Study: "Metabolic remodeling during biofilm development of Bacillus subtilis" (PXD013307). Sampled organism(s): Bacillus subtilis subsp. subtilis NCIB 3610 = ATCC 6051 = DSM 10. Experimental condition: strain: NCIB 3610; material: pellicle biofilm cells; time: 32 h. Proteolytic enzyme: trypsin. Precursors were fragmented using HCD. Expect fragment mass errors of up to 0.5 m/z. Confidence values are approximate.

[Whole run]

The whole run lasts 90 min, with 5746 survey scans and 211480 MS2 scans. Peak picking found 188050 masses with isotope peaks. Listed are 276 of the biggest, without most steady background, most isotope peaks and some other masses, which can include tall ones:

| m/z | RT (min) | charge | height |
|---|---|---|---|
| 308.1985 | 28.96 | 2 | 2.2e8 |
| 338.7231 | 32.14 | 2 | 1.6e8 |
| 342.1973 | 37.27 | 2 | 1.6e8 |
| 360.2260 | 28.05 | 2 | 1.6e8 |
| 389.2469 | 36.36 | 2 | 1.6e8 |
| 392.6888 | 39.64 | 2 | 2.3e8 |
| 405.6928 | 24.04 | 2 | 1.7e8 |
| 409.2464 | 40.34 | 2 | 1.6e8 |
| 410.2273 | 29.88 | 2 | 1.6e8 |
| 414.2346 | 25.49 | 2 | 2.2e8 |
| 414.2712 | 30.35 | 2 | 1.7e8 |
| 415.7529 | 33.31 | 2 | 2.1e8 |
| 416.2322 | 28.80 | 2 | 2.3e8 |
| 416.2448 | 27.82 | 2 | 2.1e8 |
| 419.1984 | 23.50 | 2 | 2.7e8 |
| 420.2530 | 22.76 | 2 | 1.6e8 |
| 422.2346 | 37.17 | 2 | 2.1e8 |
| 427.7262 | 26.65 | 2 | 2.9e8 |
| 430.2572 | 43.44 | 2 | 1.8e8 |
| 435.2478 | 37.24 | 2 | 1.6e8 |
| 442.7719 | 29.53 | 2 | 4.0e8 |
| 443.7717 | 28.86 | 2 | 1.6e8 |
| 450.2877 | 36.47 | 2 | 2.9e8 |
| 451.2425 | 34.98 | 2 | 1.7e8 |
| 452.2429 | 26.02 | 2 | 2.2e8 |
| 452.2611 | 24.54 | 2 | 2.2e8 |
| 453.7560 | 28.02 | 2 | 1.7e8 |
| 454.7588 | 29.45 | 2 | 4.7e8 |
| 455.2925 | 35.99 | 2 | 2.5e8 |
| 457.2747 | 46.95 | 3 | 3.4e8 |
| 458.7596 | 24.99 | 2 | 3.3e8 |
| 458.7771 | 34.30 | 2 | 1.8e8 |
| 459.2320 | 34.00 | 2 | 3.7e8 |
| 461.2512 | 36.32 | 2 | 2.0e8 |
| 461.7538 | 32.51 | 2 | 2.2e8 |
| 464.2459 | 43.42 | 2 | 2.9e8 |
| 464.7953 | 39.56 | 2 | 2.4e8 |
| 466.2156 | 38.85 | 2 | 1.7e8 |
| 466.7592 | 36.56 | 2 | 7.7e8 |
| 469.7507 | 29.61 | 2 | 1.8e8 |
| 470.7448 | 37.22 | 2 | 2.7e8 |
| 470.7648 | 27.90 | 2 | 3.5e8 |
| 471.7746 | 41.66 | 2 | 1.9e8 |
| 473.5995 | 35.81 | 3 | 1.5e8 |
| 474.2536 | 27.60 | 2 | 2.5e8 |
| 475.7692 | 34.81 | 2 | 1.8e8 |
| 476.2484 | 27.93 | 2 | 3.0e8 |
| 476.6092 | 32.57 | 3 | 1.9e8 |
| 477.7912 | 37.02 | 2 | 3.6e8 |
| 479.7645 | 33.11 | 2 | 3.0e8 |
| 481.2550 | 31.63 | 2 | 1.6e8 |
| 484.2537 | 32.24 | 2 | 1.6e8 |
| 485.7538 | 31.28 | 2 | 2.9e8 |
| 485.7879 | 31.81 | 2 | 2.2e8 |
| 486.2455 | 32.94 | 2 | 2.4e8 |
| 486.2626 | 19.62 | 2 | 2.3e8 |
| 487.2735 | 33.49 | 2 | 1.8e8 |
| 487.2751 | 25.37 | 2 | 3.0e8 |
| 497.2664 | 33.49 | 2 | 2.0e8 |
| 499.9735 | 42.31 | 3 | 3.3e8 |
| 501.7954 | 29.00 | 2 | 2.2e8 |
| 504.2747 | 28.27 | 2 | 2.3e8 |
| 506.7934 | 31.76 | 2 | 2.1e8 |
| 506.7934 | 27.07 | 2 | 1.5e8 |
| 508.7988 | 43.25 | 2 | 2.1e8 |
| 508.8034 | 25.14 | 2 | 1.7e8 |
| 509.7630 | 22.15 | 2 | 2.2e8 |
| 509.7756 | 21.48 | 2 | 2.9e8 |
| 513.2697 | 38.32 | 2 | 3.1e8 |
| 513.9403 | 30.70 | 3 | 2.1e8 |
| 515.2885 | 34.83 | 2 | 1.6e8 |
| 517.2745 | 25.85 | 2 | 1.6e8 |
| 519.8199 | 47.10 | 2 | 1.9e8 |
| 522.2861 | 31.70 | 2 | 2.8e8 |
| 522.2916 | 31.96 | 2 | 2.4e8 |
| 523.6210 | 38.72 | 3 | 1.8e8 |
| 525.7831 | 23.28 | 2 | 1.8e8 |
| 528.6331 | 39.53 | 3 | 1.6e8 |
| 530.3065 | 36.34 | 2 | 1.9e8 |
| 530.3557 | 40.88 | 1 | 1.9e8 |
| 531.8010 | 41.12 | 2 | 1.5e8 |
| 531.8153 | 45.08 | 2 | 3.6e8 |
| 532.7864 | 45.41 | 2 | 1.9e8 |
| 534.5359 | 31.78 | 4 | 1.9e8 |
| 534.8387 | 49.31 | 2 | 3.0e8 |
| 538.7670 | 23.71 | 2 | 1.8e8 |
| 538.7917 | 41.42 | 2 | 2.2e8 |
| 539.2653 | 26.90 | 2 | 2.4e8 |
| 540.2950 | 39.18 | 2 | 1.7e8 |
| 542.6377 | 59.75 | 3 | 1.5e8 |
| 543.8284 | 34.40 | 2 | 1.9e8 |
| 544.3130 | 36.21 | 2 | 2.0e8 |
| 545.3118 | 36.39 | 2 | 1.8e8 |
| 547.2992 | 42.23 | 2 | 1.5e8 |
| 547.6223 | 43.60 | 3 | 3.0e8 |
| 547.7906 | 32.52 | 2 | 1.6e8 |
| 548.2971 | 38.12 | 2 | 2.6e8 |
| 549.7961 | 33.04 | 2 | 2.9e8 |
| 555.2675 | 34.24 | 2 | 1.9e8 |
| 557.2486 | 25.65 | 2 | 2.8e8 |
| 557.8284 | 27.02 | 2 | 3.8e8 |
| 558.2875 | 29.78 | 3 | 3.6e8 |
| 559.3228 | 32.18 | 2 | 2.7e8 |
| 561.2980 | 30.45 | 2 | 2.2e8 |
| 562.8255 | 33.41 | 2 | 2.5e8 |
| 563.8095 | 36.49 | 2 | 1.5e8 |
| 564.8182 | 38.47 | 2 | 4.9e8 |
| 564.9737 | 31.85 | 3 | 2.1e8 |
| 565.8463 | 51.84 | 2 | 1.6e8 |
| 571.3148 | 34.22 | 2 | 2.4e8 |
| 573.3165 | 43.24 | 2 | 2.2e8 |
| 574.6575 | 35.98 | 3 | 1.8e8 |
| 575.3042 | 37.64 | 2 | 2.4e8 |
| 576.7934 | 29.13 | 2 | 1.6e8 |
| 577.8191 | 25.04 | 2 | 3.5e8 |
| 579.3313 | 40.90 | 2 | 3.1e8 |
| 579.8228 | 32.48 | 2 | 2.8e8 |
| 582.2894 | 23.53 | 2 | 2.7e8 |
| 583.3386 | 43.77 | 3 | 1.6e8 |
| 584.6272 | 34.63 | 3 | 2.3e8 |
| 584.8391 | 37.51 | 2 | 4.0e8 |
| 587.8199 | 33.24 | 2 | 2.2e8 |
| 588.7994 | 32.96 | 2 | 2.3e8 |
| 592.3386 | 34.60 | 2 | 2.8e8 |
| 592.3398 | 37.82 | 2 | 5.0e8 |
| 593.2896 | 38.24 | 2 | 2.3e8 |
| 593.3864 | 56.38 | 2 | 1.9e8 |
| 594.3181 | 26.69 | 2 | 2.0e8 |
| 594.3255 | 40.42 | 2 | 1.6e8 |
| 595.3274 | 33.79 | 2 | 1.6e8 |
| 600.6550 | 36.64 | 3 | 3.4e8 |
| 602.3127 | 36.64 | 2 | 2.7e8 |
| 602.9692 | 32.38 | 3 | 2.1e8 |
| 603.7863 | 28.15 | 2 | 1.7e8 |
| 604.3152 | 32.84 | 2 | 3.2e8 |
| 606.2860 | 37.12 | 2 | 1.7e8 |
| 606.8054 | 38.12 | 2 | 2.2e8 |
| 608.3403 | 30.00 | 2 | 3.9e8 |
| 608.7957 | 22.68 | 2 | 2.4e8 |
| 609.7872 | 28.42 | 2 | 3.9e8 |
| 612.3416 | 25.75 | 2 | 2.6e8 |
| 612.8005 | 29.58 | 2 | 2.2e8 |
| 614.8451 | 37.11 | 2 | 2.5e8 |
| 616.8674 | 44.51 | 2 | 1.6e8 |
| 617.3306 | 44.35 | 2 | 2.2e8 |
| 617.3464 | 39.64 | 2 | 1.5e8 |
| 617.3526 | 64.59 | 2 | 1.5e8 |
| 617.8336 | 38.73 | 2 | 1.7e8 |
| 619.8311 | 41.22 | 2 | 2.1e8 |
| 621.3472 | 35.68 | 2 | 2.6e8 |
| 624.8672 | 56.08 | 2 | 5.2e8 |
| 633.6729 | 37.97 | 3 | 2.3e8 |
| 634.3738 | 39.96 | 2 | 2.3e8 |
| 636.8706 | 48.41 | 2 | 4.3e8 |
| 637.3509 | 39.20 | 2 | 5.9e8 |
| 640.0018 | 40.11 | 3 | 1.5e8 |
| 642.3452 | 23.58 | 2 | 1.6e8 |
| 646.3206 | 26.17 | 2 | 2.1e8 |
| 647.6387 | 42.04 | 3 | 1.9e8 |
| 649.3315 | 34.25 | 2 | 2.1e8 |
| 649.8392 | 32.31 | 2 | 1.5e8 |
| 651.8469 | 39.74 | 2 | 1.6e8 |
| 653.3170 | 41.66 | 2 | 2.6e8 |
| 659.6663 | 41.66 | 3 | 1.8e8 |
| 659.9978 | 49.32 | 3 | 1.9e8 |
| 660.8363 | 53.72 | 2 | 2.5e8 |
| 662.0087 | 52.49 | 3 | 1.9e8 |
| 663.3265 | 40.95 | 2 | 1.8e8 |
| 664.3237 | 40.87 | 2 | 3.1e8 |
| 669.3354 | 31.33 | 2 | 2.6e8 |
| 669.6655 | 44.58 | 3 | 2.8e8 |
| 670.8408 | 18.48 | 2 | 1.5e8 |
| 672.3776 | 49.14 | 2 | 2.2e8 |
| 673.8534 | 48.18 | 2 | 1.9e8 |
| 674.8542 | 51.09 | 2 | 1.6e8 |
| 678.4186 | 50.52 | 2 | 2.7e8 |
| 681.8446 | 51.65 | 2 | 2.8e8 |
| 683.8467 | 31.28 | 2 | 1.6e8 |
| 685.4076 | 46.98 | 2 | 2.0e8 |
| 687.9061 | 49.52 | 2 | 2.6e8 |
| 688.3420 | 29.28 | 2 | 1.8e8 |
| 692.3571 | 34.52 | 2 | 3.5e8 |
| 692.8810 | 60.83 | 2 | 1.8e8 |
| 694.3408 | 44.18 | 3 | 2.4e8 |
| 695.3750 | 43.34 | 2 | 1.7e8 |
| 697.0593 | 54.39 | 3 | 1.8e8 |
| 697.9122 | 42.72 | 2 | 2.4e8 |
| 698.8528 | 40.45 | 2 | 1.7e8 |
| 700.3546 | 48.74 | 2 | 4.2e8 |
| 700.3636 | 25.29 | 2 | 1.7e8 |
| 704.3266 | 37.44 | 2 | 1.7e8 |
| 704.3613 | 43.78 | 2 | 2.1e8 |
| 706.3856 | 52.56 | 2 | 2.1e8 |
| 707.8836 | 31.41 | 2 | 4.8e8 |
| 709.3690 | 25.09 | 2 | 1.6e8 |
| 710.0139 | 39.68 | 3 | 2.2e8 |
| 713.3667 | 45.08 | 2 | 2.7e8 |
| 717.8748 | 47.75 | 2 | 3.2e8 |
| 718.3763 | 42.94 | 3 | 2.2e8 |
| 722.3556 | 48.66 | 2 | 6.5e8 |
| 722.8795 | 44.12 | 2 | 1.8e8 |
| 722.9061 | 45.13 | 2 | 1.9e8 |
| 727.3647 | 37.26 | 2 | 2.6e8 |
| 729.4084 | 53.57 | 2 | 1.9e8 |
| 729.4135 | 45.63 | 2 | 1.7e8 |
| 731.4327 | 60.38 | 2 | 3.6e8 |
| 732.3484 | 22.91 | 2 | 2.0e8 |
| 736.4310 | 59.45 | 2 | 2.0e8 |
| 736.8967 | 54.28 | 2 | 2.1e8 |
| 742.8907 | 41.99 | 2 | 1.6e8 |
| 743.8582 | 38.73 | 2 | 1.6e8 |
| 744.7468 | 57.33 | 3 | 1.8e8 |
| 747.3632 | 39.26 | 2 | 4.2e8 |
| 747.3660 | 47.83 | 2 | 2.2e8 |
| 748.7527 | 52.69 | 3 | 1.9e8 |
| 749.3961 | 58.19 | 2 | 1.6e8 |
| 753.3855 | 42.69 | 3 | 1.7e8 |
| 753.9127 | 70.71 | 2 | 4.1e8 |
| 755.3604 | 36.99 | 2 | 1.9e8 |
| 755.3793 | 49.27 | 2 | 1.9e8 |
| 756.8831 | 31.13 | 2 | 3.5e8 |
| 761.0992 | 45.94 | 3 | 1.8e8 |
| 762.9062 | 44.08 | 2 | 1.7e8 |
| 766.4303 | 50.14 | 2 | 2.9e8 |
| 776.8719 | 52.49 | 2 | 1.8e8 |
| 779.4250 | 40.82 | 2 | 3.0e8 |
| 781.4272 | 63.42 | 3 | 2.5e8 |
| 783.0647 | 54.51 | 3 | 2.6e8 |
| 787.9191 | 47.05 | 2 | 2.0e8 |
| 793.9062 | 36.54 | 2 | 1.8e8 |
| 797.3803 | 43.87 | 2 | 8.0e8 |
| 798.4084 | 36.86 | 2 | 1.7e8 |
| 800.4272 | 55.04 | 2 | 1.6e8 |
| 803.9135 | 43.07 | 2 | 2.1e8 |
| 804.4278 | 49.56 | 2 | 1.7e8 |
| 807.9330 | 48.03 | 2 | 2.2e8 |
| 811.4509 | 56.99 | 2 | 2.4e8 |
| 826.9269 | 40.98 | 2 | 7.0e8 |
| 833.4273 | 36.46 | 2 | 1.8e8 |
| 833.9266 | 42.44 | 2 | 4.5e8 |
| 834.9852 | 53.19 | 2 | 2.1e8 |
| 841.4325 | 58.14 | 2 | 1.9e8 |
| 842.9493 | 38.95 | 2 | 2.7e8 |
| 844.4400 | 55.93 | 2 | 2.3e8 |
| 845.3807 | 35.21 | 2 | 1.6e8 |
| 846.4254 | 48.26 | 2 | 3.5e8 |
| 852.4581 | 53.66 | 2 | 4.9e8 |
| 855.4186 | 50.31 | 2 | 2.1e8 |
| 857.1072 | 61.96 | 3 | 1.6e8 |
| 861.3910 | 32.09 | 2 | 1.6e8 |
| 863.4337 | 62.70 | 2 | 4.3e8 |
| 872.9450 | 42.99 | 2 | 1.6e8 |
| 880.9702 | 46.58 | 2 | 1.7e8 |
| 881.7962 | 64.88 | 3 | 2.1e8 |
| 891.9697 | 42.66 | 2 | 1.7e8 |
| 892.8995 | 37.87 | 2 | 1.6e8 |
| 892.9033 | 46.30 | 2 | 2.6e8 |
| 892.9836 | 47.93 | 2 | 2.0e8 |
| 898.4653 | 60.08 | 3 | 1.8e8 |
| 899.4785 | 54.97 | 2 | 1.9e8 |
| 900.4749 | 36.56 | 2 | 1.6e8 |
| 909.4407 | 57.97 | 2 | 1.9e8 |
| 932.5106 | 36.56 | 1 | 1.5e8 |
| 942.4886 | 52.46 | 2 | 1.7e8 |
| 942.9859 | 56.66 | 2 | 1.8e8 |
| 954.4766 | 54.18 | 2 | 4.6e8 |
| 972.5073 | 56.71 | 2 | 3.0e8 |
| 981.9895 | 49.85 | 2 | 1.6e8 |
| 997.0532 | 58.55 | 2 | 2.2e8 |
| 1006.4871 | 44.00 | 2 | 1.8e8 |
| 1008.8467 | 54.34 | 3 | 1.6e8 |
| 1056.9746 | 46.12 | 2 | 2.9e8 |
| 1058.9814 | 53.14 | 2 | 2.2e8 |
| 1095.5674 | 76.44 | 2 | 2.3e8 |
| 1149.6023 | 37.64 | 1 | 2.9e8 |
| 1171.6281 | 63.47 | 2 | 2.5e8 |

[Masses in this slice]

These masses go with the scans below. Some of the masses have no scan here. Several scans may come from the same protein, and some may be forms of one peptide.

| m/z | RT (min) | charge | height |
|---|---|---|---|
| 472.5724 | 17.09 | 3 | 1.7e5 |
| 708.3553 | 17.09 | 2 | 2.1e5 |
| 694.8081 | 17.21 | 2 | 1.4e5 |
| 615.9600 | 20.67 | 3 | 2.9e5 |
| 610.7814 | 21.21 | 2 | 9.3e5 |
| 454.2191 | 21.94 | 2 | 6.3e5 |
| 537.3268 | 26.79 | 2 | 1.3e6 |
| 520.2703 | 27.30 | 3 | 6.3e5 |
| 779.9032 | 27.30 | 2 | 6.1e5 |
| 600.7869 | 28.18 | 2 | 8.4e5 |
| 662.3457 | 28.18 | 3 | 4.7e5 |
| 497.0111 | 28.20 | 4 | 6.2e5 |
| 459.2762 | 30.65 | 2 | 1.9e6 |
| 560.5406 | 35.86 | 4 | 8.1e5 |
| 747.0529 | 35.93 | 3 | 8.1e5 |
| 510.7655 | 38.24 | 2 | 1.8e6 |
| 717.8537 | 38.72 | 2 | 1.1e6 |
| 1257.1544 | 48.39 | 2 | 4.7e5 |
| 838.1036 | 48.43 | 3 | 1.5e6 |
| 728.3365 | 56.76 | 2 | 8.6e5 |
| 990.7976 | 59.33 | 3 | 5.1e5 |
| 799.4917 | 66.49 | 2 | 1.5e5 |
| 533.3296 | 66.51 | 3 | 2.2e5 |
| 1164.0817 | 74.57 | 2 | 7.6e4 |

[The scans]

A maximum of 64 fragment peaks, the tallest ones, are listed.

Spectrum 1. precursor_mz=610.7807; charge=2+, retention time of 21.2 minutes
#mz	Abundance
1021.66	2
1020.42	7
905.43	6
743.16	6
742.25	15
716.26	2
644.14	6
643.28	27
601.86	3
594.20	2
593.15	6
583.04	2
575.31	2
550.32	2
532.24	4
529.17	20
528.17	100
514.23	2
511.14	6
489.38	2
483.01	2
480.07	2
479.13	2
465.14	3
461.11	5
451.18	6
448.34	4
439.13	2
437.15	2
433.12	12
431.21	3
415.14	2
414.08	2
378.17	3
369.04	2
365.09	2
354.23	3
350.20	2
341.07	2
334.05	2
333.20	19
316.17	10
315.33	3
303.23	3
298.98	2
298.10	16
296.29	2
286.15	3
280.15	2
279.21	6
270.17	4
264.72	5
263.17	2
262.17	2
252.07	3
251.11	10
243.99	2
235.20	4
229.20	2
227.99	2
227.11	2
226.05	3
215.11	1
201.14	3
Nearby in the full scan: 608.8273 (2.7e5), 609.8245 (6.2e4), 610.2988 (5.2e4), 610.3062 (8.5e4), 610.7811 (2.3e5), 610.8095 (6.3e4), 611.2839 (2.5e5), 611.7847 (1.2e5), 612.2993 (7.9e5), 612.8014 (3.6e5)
Call: EADYVDPQQR (99%)
From: Polyketide synthase PksJ (pksJ, P40806)
Peak assignments: 201.14 -> b2, 286.15 -> y2-NH3, 298.10 -> b3-H2O, 303.23 -> y2, 316.17 -> b3, 431.21 -> y3, 451.18 -> a4, 461.11 -> b4-H2O, 528.17 -> y4, 529.17 -> y4 isotope, 601.86 -> precursor-H2O++, 643.28 -> y5, 644.14 -> y5 isotope, 742.25 -> y6, 743.16 -> y6 isotope, 905.43 -> y7, 1020.42 -> y8

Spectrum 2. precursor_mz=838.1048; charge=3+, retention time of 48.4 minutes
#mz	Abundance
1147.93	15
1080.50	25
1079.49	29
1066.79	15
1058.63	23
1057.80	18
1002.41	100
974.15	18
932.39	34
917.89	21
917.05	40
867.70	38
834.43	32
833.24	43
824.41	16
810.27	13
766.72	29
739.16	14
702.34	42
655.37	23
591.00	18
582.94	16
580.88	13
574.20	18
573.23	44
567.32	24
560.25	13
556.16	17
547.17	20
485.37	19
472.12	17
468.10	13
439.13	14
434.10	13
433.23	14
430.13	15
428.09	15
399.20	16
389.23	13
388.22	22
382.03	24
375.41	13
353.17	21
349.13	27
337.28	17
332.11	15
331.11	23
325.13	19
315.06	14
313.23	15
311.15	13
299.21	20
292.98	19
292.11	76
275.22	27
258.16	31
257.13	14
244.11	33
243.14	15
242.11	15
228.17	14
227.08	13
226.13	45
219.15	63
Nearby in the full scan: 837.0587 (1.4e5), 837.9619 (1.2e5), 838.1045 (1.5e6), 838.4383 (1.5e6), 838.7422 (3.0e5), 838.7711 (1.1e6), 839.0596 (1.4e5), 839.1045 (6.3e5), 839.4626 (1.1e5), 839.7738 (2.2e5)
Call: AFYQGIVSDKPQVFVMEGQLQK (99%)
From: Polyketide synthase PksJ (pksJ, P40806)
Peak assignments: 219.15 -> b2, 257.13 -> y2-H2O, 275.22 -> y2, 382.03 -> b3, 388.22 -> y3, 567.32 -> b5, 573.23 -> y5, 574.20 -> y5 isotope, 702.34 -> y6, 766.72 -> y13++, 824.41 -> y14++, 833.24 -> y7, 867.70 -> y15++, 917.05 -> y16++, 932.39 -> y8, 1002.41 -> y18++, 1079.49 -> y9, 1080.50 -> y9 isotope, 1147.93 -> y20++

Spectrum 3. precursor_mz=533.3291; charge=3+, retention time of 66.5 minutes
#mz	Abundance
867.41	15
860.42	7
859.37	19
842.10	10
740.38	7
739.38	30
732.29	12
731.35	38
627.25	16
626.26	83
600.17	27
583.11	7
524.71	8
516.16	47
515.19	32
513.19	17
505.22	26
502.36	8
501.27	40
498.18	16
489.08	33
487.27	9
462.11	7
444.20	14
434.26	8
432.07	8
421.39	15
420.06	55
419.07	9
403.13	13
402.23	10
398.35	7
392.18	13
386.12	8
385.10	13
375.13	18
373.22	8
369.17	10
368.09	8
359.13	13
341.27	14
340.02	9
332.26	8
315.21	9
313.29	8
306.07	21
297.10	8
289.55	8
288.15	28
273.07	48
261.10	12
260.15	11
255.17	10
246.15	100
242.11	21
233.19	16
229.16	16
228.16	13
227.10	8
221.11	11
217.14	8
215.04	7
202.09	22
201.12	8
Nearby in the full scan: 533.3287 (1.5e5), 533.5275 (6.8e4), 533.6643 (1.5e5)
Call: KLEAALIQMVGAILK (99%)
From: Polyketide synthase PksJ (pksJ, P40806)
Peak assignments: 242.11 -> b2, 260.15 -> y2, 373.22 -> y3, 434.26 -> b8++, 444.20 -> y4, 501.27 -> y5, 502.36 -> y5 isotope, 513.19 -> b5, 600.17 -> y6, 626.26 -> b6, 627.25 -> b6 isotope, 731.35 -> y7, 732.29 -> y7 isotope, 739.38 -> b7, 740.38 -> b7 isotope, 859.37 -> y8, 860.42 -> y8 isotope, 867.41 -> b8

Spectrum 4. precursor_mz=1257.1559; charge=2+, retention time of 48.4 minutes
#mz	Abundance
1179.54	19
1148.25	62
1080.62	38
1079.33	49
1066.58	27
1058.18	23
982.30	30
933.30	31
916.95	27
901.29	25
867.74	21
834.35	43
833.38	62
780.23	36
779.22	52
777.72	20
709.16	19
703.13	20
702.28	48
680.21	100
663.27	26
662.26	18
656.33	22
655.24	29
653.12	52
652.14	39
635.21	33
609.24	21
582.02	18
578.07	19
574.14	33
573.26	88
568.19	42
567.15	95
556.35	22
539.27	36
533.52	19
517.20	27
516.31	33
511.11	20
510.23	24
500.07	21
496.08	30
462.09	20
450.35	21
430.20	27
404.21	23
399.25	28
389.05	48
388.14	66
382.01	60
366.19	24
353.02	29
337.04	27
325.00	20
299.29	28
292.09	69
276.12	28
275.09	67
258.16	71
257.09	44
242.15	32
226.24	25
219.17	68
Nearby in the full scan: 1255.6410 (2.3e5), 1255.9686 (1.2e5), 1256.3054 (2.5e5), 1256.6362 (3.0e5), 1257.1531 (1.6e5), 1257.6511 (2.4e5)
Call: AFYQGIVSDKPQVFVMEGQLQK with an M+1 precursor (95%)
From: Polyketide synthase PksJ (pksJ, P40806)
Peak assignments: 257.09 -> y2-H2O, 275.09 -> y2, 382.01 -> b3, 388.14 -> y3, 510.23 -> b4, 516.31 -> y4, 567.15 -> b5, 568.19 -> b5 isotope, 573.26 -> y5, 574.14 -> y5 isotope, 662.26 -> b6-H2O, 663.27 -> b6-NH3, 680.21 -> b6, 702.28 -> y6, 703.13 -> y6 isotope, 779.22 -> b7, 833.38 -> y7, 834.35 -> y7 isotope, 916.95 -> y16++, 1079.33 -> y9

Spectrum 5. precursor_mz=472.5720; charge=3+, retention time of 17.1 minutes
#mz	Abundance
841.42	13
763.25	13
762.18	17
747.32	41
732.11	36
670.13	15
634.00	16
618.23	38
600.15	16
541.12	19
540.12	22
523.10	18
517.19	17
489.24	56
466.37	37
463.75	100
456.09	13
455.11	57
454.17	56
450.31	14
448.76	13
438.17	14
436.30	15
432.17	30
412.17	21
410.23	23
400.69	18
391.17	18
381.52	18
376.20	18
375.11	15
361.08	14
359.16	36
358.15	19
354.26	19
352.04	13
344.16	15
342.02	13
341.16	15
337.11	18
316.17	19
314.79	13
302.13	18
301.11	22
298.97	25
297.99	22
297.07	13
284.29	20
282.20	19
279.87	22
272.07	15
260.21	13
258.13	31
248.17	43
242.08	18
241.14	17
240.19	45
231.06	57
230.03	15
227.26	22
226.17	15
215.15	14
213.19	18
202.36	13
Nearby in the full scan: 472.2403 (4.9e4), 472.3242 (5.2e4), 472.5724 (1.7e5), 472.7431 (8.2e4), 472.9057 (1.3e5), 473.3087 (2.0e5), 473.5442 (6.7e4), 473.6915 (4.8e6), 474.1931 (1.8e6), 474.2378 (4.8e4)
Call: EKPEGQEELQTK (99%)
From: Polyketide synthase PksJ (pksJ, P40806)
Peak assignments: 230.03 -> a2 or y2-H2O, 248.17 -> y2, 258.13 -> b2, 337.11 -> b3-H2O, 358.15 -> y3-H2O, 376.20 -> y3, 438.17 -> y7++, 489.24 -> y4, 618.23 -> y5, 747.32 -> y6

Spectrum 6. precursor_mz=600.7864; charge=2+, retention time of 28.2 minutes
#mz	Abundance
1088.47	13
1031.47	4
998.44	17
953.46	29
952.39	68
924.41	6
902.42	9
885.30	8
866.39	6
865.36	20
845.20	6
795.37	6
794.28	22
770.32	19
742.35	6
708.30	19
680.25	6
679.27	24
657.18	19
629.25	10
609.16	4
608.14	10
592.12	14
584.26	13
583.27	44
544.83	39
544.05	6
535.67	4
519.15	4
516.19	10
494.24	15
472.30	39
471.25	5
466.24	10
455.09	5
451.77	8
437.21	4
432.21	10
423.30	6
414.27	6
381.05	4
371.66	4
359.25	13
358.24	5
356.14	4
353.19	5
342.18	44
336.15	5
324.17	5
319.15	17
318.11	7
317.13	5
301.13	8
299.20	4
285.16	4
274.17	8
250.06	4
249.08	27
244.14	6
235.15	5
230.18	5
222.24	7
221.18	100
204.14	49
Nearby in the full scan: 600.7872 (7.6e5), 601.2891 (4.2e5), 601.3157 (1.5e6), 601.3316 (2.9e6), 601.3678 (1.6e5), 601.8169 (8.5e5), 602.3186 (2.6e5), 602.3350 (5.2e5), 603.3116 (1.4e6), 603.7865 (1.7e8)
Call: TFSADANGYVR (99%)
From: Polyketide synthase PksJ (pksJ, P40806)
Peak assignments: 221.18 -> a2, 249.08 -> b2, 274.17 -> y2, 318.11 -> b3-H2O, 336.15 -> b3, 437.21 -> y3, 494.24 -> y4, 608.14 -> y5, 609.16 -> y5 isotope, 679.27 -> y6, 680.25 -> y6 isotope, 794.28 -> y7, 795.37 -> y7 isotope, 865.36 -> y8, 866.39 -> y8 isotope, 952.39 -> y9, 953.46 -> y9 isotope, 998.44 -> a10

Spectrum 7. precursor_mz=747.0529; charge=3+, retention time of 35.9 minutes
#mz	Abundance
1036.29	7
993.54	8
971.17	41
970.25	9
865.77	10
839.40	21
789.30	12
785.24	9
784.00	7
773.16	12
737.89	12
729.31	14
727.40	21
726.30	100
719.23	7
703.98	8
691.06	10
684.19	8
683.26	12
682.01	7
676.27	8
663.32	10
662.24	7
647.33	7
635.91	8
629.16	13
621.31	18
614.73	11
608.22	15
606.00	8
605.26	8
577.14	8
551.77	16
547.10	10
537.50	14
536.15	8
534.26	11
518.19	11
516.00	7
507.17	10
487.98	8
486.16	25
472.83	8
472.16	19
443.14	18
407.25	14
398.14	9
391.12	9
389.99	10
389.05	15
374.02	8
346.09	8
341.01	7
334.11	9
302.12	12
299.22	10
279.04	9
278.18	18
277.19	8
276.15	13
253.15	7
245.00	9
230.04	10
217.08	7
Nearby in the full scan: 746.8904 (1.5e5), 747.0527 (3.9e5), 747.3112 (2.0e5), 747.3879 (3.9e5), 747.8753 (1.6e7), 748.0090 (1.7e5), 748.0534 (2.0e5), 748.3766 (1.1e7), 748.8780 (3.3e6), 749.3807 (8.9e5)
Call: ANLPIEGHAATGHMIPSVGPNR (90%)
From: Polyketide synthase PksJ (pksJ, P40806)
Peak assignments: 299.22 -> b3, 389.05 -> y11+++, 443.14 -> y4, 487.98 -> b10++, 621.31 -> b6-NH3, 629.16 -> y6, 726.30 -> y7, 727.40 -> y7 isotope, 773.16 -> y15++, 839.40 -> y8, 865.77 -> y17++, 970.25 -> y9, 971.17 -> y19++

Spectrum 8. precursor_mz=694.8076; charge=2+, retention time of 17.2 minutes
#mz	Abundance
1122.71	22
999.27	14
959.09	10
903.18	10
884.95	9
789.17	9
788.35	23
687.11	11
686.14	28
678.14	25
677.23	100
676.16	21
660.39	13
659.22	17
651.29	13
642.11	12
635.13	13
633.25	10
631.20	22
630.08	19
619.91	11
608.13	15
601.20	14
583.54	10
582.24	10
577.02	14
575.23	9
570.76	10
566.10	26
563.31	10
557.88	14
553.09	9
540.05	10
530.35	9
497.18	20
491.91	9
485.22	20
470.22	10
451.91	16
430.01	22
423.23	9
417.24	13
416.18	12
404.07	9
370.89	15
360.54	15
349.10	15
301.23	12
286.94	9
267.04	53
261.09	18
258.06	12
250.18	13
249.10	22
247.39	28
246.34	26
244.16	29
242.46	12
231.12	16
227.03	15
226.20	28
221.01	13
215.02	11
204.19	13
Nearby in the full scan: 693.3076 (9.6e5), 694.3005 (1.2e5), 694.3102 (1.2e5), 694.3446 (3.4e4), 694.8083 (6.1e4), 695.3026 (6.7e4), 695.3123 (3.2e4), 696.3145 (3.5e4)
Call: EHYGNPDTDVNK (99%)
From: Polyketide synthase PksJ (pksJ, P40806)
Peak assignments: 249.10 -> b2-H2O, 261.09 -> y2, 267.04 -> b2, 430.01 -> b3, 451.91 -> y8++, 601.20 -> b5, 788.35 -> y7, 789.17 -> y7 isotope

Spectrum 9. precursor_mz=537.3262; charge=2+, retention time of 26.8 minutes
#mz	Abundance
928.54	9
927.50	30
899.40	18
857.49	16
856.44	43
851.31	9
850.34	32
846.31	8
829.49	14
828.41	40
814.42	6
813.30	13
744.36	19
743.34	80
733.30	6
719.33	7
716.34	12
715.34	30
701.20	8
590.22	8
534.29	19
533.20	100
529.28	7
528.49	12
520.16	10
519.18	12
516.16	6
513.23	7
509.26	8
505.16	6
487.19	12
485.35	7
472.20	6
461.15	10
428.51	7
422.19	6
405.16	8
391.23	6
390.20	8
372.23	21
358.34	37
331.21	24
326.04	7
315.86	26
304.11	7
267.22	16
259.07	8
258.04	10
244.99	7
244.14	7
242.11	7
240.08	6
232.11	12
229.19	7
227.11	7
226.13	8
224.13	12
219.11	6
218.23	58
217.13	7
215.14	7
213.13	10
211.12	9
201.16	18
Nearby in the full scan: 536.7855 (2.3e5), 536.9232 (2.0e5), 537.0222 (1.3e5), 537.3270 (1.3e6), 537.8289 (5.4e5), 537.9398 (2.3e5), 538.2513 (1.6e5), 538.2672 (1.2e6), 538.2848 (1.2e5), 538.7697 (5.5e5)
Call: RFTQPIIAK (99%)
From: Polyketide synthase PksJ (pksJ, P40806)
Peak assignments: 201.16 -> y2-NH3, 218.23 -> y2, 267.22 -> b4++, 304.11 -> b2, 315.86 -> b5++, 331.21 -> y3, 372.23 -> b6++, 405.16 -> b3, 516.16 -> b4-NH3, 528.49 -> precursor-H2O++, 533.20 -> b4, 534.29 -> b4 isotope, 743.34 -> b6, 744.36 -> b6 isotope, 856.44 -> b7, 857.49 -> b7 isotope, 927.50 -> b8, 928.54 -> b8 isotope

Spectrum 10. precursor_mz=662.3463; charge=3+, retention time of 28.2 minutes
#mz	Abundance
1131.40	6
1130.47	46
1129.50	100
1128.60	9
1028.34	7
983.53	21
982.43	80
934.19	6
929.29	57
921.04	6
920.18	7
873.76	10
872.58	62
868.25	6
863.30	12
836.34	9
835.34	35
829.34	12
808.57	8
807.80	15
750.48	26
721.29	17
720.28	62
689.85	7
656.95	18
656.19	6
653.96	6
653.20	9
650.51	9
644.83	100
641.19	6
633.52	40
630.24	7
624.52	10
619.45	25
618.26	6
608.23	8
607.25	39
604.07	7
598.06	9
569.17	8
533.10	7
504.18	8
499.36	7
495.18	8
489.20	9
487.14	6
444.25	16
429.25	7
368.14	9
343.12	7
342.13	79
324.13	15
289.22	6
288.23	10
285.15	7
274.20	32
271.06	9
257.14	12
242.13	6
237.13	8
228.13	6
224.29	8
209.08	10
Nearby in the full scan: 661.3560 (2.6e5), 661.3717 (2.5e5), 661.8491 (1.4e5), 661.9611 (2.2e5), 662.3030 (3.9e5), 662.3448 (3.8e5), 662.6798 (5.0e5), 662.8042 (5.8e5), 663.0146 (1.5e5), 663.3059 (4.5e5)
Call: KLEDAERDGNHIYGVIR (99%)
From: Polyketide synthase PksJ (pksJ, P40806)
Peak assignments: 242.13 -> b2, 271.06 -> y2-NH3, 288.23 -> y2, 429.25 -> y7++, 444.25 -> y4, 607.25 -> y5, 608.23 -> y5 isotope, 624.52 -> b11-H2O++, 633.52 -> b11++, 650.51 -> y11++, 689.85 -> b12++, 720.28 -> y6, 721.29 -> y6 isotope, 750.48 -> y13++, 807.80 -> y14++, 872.58 -> y15++, 929.29 -> y16++, 1028.34 -> y9, 1128.60 -> b10

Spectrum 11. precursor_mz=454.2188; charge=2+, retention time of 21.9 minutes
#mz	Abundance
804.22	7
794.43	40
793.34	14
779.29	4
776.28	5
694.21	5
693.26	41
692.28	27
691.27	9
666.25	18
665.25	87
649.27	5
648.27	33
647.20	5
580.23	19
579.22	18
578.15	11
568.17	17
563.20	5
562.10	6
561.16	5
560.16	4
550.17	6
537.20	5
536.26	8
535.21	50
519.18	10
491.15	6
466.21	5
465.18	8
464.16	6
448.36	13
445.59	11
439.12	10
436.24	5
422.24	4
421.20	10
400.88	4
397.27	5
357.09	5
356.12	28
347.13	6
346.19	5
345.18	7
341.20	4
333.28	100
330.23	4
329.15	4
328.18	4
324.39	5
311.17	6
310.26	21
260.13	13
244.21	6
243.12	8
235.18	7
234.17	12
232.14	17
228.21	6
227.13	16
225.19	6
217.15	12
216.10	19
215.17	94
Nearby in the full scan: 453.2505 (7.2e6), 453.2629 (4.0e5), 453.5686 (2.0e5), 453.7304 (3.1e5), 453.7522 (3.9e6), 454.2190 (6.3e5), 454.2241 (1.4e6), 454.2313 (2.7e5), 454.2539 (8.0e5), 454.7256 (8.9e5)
Call: AGMLSTDGR (99%)
From: Polyketide synthase PksJ (pksJ, P40806)
Peak assignments: 232.14 -> y2 or a3, 243.12 -> b3-NH3, 260.13 -> b3, 329.15 -> y3-H2O, 345.18 -> a4, 347.13 -> y3, 448.36 -> y4, 535.21 -> y5, 536.26 -> y5 isotope, 648.27 -> y6, 649.27 -> y6 isotope, 779.29 -> y7

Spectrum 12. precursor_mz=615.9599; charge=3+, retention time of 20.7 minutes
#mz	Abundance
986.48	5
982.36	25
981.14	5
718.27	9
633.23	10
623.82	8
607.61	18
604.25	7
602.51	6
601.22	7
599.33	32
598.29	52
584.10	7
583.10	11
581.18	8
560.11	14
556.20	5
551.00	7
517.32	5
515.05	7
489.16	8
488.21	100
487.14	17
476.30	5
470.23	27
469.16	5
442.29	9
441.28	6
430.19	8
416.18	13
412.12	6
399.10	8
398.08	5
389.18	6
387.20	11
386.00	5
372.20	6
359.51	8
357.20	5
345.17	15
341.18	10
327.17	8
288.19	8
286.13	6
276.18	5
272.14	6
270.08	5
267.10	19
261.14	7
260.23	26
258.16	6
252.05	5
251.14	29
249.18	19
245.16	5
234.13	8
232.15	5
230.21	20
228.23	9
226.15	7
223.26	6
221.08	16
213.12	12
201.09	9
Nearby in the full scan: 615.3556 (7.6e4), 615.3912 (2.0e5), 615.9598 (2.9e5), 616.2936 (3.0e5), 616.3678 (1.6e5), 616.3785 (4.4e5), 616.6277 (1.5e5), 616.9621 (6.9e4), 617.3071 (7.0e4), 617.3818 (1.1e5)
Compared with scan 8, the neutral mass is about 457.26 Da heavier. Shared peaks include that scan's b2, b3 and b5. Moved by the same mass: that scan's y2 to 718.27 (y6 here).
Call: EHYGNPDTDVNKTDIK (99%)
From: Polyketide synthase PksJ (pksJ, P40806)
Peak assignments: 249.18 -> b2-H2O, 260.23 -> y2, 267.10 -> b2, 345.17 -> y9+++, 357.20 -> y3-H2O, 412.12 -> b3-H2O, 416.18 -> y11+++, 430.19 -> b3, 469.16 -> b4-H2O, 476.30 -> y4, 487.14 -> b4, 517.32 -> y9++, 583.10 -> b5-H2O, 601.22 -> b5, 604.25 -> y5, 718.27 -> y6

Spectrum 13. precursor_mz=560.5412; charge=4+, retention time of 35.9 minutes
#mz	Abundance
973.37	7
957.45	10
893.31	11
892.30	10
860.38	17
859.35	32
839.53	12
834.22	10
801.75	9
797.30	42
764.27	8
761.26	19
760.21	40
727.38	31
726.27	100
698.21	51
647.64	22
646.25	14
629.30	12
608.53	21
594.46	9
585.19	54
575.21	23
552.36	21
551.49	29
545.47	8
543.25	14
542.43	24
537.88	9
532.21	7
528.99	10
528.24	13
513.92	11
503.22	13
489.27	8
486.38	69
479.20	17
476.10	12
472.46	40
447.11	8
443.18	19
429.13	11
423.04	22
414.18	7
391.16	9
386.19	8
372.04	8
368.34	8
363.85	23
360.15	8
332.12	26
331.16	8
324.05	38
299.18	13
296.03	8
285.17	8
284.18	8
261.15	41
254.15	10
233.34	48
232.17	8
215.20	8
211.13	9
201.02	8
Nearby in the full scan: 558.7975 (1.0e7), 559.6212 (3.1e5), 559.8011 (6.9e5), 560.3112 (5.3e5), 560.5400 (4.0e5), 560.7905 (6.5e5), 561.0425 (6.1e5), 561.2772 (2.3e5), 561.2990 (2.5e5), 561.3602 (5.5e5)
The same neutral mass as scan 7, in a different charge state and at about the same time. Recurring here: that scan's b3, y4, y6, y7 and y8.
Call: ANLPIEGHAATGHMIPSVGPNR (90%)
From: Polyketide synthase PksJ (pksJ, P40806)
Peak assignments: 299.18 -> b3, 363.85 -> y7++, 386.19 -> y3, 443.18 -> y4, 542.43 -> y5, 629.30 -> y6, 726.27 -> y7, 727.38 -> y7 isotope, 801.75 -> y16++, 839.53 -> y8, 957.45 -> b10-NH3

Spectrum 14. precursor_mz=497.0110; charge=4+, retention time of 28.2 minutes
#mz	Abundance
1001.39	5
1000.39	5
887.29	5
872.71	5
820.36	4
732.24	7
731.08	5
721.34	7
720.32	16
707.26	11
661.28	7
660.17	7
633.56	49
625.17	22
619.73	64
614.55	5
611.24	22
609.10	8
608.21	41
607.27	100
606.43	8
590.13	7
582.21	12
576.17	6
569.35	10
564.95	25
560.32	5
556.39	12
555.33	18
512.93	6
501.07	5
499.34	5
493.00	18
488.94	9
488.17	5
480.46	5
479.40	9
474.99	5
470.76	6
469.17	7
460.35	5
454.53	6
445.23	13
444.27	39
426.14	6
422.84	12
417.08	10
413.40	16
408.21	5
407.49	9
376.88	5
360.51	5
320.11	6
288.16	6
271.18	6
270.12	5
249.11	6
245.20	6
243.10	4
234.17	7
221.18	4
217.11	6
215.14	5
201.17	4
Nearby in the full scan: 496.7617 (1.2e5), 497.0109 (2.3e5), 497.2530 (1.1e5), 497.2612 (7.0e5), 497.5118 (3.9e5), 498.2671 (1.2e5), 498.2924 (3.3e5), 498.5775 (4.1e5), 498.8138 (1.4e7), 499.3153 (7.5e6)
The same neutral mass as scan 10, at another charge and at about the same time. Recurring here: that scan's b11++, y2, y4, y5 and y6.
Call: KLEDAERDGNHIYGVIR (99%)
From: Polyketide synthase PksJ (pksJ, P40806)
Peak assignments: 288.16 -> y2, 422.84 -> b11+++, 444.27 -> y4, 445.23 -> y4 isotope, 469.17 -> b4-NH3, 479.40 -> b8++, 564.95 -> b10++, 582.21 -> y15+++, 607.27 -> y5, 608.21 -> y5 isotope, 619.73 -> y16+++, 633.56 -> b11++, 720.32 -> y6, 721.34 -> y6 isotope

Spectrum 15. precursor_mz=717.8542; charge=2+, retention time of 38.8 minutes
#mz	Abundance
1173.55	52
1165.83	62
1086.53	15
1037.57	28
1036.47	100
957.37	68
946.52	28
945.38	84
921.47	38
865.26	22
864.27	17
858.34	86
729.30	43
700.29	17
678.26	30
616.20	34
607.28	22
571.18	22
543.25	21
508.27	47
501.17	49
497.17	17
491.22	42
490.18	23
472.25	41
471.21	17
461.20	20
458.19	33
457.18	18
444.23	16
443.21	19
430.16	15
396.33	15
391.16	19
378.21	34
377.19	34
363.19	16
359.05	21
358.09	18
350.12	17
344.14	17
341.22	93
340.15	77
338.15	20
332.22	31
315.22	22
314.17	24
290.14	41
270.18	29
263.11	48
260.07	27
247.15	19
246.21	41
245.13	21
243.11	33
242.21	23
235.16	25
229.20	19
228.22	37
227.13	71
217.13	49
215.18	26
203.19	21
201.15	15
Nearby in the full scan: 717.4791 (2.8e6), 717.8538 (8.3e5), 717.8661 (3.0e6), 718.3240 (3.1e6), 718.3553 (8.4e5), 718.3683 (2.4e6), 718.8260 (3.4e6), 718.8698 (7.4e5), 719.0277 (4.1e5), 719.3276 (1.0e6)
Call: TTGMVPMPTDSGLK (90%)
From: Polyketide synthase PksJ (pksJ, P40806)
Peak assignments: 203.19 -> b2, 242.21 -> b3-H2O or y2-H2O, 260.07 -> b3 or y2, 363.19 -> a4, 391.16 -> b4, 472.25 -> b5-H2O, 490.18 -> b5, 700.29 -> b7-H2O or y7-NH3, 945.38 -> y9, 946.52 -> y9 isotope

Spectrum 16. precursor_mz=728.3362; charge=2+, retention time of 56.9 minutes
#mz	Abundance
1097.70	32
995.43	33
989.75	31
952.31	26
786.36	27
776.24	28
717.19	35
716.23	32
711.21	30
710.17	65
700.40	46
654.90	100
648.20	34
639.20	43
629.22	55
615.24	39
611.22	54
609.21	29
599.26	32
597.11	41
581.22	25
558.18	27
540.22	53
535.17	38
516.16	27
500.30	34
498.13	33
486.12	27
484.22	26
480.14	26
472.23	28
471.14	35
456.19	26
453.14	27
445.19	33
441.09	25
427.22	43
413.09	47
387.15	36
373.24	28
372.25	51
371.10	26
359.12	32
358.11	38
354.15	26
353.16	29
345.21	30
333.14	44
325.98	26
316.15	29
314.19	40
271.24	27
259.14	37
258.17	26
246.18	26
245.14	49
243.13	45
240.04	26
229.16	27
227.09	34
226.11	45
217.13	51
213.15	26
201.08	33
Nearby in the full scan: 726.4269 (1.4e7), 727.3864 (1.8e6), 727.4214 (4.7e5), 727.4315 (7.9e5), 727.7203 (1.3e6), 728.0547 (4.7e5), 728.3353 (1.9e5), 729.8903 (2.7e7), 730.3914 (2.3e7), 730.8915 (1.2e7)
Call: FPGAMDIDEFWK (99%)
From: Polyketide synthase PksJ (pksJ, P40806)
Peak assignments: 217.13 -> a2, 245.14 -> b2, 316.15 -> y2-NH3, 333.14 -> y2, 480.14 -> y3, 486.12 -> b5-H2O, 609.21 -> y4, 654.90 -> y11++, 952.31 -> y7

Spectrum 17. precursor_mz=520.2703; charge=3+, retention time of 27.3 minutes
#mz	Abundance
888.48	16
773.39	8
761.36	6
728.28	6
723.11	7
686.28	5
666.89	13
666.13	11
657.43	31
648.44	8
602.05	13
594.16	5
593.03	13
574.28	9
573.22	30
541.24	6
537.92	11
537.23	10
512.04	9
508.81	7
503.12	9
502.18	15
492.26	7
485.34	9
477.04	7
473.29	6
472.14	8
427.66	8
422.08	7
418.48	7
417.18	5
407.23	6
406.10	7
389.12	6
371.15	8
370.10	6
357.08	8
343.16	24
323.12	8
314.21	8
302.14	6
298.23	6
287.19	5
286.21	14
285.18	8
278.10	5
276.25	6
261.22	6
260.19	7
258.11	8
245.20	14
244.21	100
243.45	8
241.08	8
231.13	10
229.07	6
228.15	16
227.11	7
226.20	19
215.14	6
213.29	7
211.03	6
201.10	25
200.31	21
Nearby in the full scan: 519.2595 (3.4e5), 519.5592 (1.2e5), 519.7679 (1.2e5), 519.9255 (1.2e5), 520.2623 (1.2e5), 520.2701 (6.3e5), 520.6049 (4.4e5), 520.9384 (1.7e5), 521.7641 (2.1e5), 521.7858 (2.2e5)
Call: NLEEGKDSITEVPK (99%)
From: Polyketide synthase PksJ (pksJ, P40806)
Peak assignments: 226.20 -> y2-H2O, 228.15 -> b2, 244.21 -> y2, 343.16 -> y3, 472.14 -> y4, 508.81 -> y9++, 537.23 -> y10++, 573.22 -> y5, 574.28 -> y5 isotope, 602.05 -> y11++, 657.43 -> y12-H2O++, 723.11 -> y13++, 773.39 -> y7, 888.48 -> y8

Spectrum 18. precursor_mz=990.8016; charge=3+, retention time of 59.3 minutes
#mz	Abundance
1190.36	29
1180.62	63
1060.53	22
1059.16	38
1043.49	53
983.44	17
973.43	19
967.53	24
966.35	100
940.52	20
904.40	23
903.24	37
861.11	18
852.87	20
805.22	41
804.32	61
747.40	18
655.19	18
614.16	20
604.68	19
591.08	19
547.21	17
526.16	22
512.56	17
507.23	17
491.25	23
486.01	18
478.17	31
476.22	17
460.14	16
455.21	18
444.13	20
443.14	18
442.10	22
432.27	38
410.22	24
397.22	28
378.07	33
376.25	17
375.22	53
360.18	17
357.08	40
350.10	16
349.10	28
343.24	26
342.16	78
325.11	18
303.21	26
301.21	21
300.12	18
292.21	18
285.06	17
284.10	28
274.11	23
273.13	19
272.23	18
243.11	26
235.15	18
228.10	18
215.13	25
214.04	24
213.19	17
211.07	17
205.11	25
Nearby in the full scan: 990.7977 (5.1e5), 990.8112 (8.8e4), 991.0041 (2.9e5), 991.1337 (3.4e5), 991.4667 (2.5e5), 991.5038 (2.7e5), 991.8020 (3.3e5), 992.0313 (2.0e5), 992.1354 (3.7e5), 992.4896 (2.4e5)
Call: FGSTISFNWPLWEEGGMQVGAEDEKR (90%)
From: Polyketide synthase PksJ (pksJ, P40806)
Peak assignments: 205.11 -> b2, 274.11 -> b3-H2O or y4++, 292.21 -> b3, 303.21 -> y2, 375.22 -> b4-H2O, 376.25 -> b4-H2O isotope, 432.27 -> y3, 512.56 -> y14+++, 547.21 -> y4, 747.40 -> y6, 804.32 -> y7, 805.22 -> y7 isotope, 861.11 -> y15++, 966.35 -> y17++, 1059.16 -> y18++

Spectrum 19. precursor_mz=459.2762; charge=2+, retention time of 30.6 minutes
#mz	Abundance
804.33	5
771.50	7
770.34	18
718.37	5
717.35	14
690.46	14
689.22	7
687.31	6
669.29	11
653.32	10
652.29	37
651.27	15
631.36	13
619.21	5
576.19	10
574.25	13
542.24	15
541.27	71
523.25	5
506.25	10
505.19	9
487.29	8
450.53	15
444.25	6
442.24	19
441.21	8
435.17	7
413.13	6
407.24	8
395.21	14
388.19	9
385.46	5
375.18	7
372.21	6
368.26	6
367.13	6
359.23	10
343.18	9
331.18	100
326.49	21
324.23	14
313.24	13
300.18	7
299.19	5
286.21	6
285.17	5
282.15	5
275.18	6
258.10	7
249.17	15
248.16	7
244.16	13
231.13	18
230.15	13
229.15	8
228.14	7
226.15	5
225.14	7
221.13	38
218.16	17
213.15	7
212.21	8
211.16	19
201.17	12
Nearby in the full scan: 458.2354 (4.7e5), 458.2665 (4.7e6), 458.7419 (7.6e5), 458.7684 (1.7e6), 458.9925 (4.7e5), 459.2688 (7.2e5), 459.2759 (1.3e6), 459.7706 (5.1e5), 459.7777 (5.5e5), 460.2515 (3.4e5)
Compared with scan 9, the neutral mass is about 156.10 Da lighter. The peaks in common include that scan's y2 and y3. Moved by the same mass: that scan's b3 to 249.17 (b2 here).
Call: FTQPIIAK (99%)
From: Polyketide synthase PksJ (pksJ, P40806)
Peak assignments: 218.16 -> y2, 221.13 -> a2, 231.13 -> b2-H2O, 249.17 -> b2, 313.24 -> y3-H2O, 331.18 -> y3, 359.23 -> b3-H2O, 444.25 -> y4, 450.53 -> precursor-H2O++, 541.27 -> y5, 542.24 -> y5 isotope, 652.29 -> y6-NH3, 653.32 -> y6-NH3 isotope, 669.29 -> y6, 770.34 -> y7

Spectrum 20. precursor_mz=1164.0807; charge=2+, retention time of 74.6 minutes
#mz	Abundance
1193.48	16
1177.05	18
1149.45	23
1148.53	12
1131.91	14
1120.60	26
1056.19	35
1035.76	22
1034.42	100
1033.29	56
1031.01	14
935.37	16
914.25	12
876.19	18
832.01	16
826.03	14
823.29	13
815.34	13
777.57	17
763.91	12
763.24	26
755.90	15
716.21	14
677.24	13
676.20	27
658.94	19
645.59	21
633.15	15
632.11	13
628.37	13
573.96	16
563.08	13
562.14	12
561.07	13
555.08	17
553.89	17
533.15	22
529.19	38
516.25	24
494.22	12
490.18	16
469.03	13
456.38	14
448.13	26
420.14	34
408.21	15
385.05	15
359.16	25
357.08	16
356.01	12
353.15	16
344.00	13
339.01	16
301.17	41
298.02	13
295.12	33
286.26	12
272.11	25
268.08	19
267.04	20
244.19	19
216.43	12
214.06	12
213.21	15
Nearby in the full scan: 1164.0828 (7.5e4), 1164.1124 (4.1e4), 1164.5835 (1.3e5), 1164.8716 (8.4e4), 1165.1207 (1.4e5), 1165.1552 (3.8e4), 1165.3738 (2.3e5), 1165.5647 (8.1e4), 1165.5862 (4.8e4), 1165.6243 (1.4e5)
Call: WGGFIDGVAEFDPLFFGISPR (80%); WGGFIDGIADFDPLFFGISPR (15%)
From: Polyketide synthase PksJ (pksJ, P40806), if the peptide is right
Peak assignments (best match): 244.19 -> b2, 272.11 -> y2, 301.17 -> b3, 359.16 -> y3, 420.14 -> a4, 448.13 -> b4, 529.19 -> y5, 533.15 -> a5, 561.07 -> b5, 676.20 -> b6 or y6, 823.29 -> y7, 1033.29 -> y9, 1148.53 -> y10

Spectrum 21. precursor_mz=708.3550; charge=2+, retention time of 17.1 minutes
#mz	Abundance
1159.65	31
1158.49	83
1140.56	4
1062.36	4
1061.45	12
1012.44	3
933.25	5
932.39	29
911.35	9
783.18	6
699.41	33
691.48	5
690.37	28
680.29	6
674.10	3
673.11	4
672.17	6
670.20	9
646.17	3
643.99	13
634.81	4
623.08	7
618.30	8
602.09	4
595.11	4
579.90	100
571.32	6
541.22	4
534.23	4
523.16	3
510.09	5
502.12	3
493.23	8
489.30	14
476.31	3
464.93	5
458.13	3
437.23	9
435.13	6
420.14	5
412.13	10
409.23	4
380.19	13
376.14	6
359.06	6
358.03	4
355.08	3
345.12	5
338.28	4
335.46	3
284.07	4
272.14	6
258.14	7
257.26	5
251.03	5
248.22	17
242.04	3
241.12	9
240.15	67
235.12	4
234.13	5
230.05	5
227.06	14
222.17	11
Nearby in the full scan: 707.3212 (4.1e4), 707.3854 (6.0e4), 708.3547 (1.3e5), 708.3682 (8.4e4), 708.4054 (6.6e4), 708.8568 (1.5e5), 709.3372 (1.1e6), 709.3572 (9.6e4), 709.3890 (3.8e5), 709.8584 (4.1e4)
Same neutral mass as scan 5, at another charge and at about the same time. Recurring here: that scan's b2, y2, y3, y4 and y5.
Call: EKPEGQEELQTK (99%)
From: Polyketide synthase PksJ (pksJ, P40806)
Peak assignments: 240.15 -> b2-H2O, 248.22 -> y2, 258.14 -> b2, 338.28 -> b3-NH3, 355.08 -> b3, 359.06 -> y3-NH3, 376.14 -> y3, 489.30 -> y4, 523.16 -> b5-H2O, 541.22 -> b5, 579.90 -> y10++, 618.30 -> y5, 643.99 -> y11++, 699.41 -> precursor-H2O++, 932.39 -> y8, 933.25 -> y8 isotope, 1012.44 -> a9, 1061.45 -> y9, 1062.36 -> y9 isotope, 1158.49 -> y10, 1159.65 -> y10 isotope

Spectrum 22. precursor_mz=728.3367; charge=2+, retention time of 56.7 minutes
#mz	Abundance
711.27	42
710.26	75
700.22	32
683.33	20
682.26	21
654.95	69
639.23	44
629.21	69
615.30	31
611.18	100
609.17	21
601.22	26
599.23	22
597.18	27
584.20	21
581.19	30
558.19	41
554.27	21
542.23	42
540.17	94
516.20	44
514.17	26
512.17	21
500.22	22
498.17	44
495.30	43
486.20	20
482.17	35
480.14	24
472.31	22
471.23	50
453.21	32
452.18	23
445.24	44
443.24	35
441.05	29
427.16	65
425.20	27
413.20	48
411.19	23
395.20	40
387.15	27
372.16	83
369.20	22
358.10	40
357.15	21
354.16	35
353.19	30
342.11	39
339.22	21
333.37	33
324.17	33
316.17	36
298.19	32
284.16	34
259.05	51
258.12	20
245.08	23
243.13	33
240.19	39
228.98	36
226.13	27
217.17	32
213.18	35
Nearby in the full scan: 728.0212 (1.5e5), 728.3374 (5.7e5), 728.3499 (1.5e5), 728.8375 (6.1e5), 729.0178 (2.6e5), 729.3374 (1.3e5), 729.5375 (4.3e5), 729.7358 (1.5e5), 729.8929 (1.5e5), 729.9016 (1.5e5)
Same precursor as scan 16 and at about the same time. The peaks in common include scan 16's b2, y2, y3, y4 and y11++.
Call: FPGAMDIDEFWK (90%)
From: Polyketide synthase PksJ (pksJ, P40806)
Peak assignments: 217.17 -> a2, 245.08 -> b2, 284.16 -> b3-H2O, 333.37 -> y2, 480.14 -> y3, 486.20 -> b5-H2O, 601.22 -> b6-H2O, 609.17 -> y4, 654.95 -> y11++

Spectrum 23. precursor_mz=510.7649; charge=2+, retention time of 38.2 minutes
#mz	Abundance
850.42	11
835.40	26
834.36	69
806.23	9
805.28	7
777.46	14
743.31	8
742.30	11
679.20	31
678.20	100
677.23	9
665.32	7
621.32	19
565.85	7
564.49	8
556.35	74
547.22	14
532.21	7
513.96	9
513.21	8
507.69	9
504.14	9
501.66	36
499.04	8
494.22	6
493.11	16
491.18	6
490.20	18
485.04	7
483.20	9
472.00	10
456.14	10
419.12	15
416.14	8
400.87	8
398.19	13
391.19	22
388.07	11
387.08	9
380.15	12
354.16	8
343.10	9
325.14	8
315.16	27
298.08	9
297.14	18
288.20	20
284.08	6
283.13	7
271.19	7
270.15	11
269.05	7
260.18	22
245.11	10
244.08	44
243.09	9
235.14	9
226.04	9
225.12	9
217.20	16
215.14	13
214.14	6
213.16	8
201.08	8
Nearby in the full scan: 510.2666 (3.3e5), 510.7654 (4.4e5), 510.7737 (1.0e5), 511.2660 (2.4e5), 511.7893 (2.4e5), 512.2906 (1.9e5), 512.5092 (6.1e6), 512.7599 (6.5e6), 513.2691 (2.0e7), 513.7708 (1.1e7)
Call: GEGVGMVMLK (99%)
From: Polyketide synthase PksJ (pksJ, P40806)
Peak assignments: 243.09 -> y2-NH3, 244.08 -> b3, 260.18 -> y2, 315.16 -> a4, 325.14 -> b4-H2O, 343.10 -> b4, 391.19 -> y3, 490.20 -> y4, 491.18 -> y4 isotope, 501.66 -> precursor-H2O++, 513.21 -> b6-H2O, 621.32 -> y5, 678.20 -> y6, 679.20 -> y6 isotope, 777.46 -> y7, 834.36 -> y8, 835.40 -> y8 isotope

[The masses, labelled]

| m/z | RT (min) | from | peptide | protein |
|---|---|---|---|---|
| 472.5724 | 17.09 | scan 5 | EKPEGQEELQTK | pksJ |
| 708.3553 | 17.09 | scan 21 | EKPEGQEELQTK | pksJ |
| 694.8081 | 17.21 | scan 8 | EHYGNPDTDVNK | pksJ |
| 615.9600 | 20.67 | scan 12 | EHYGNPDTDVNKTDIK | pksJ |
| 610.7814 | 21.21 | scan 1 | EADYVDPQQR | pksJ |
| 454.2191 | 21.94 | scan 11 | AGMLSTDGR | pksJ |
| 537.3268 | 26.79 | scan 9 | RFTQPIIAK | pksJ |
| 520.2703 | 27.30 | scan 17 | NLEEGKDSITEVPK | pksJ |
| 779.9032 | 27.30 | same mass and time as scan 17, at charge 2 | NLEEGKDSITEVPK | pksJ |
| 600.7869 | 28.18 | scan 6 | TFSADANGYVR | pksJ |
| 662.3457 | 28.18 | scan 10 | KLEDAERDGNHIYGVIR | pksJ |
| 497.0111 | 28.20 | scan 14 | KLEDAERDGNHIYGVIR | pksJ |
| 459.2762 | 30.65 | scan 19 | FTQPIIAK | pksJ |
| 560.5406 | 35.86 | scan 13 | ANLPIEGHAATGHMIPSVGPNR | pksJ |
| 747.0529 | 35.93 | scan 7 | ANLPIEGHAATGHMIPSVGPNR | pksJ |
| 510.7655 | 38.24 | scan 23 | GEGVGMVMLK | pksJ |
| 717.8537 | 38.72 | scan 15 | TTGMVPMPTDSGLK | pksJ |
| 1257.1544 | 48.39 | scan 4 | AFYQGIVSDKPQVFVMEGQLQK with an M+1 precursor | pksJ |
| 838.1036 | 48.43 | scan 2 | AFYQGIVSDKPQVFVMEGQLQK | pksJ |
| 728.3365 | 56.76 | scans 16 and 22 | FPGAMDIDEFWK | pksJ |
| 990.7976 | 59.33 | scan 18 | FGSTISFNWPLWEEGGMQVGAEDEKR | pksJ |
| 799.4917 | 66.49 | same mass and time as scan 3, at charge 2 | KLEAALIQMVGAILK | pksJ |
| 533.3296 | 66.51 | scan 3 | KLEAALIQMVGAILK | pksJ |
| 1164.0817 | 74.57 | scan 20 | WGGFIDGVAEFDPLFFGISPR (uncertain) | pksJ, if the peptide is right |

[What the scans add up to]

- Scans 1, 2, 3, 4, 5, 6, 7, 8, 9, 10, 11, 12, 13, 14, 15, 16, 17, 18, 19, 21, 22 and 23: 17 peptides of Polyketide synthase PksJ (pksJ, P40806). These scans cover residues 3022-3047, 3051-3086, 3115-3129, 3295-3306, 3320-3328, 3351-3376, 3383-3398, 3420-3429, 3472-3493, 3553-3561 and 3564-3601 of its 5043 residues. Scan 20 may belong here too.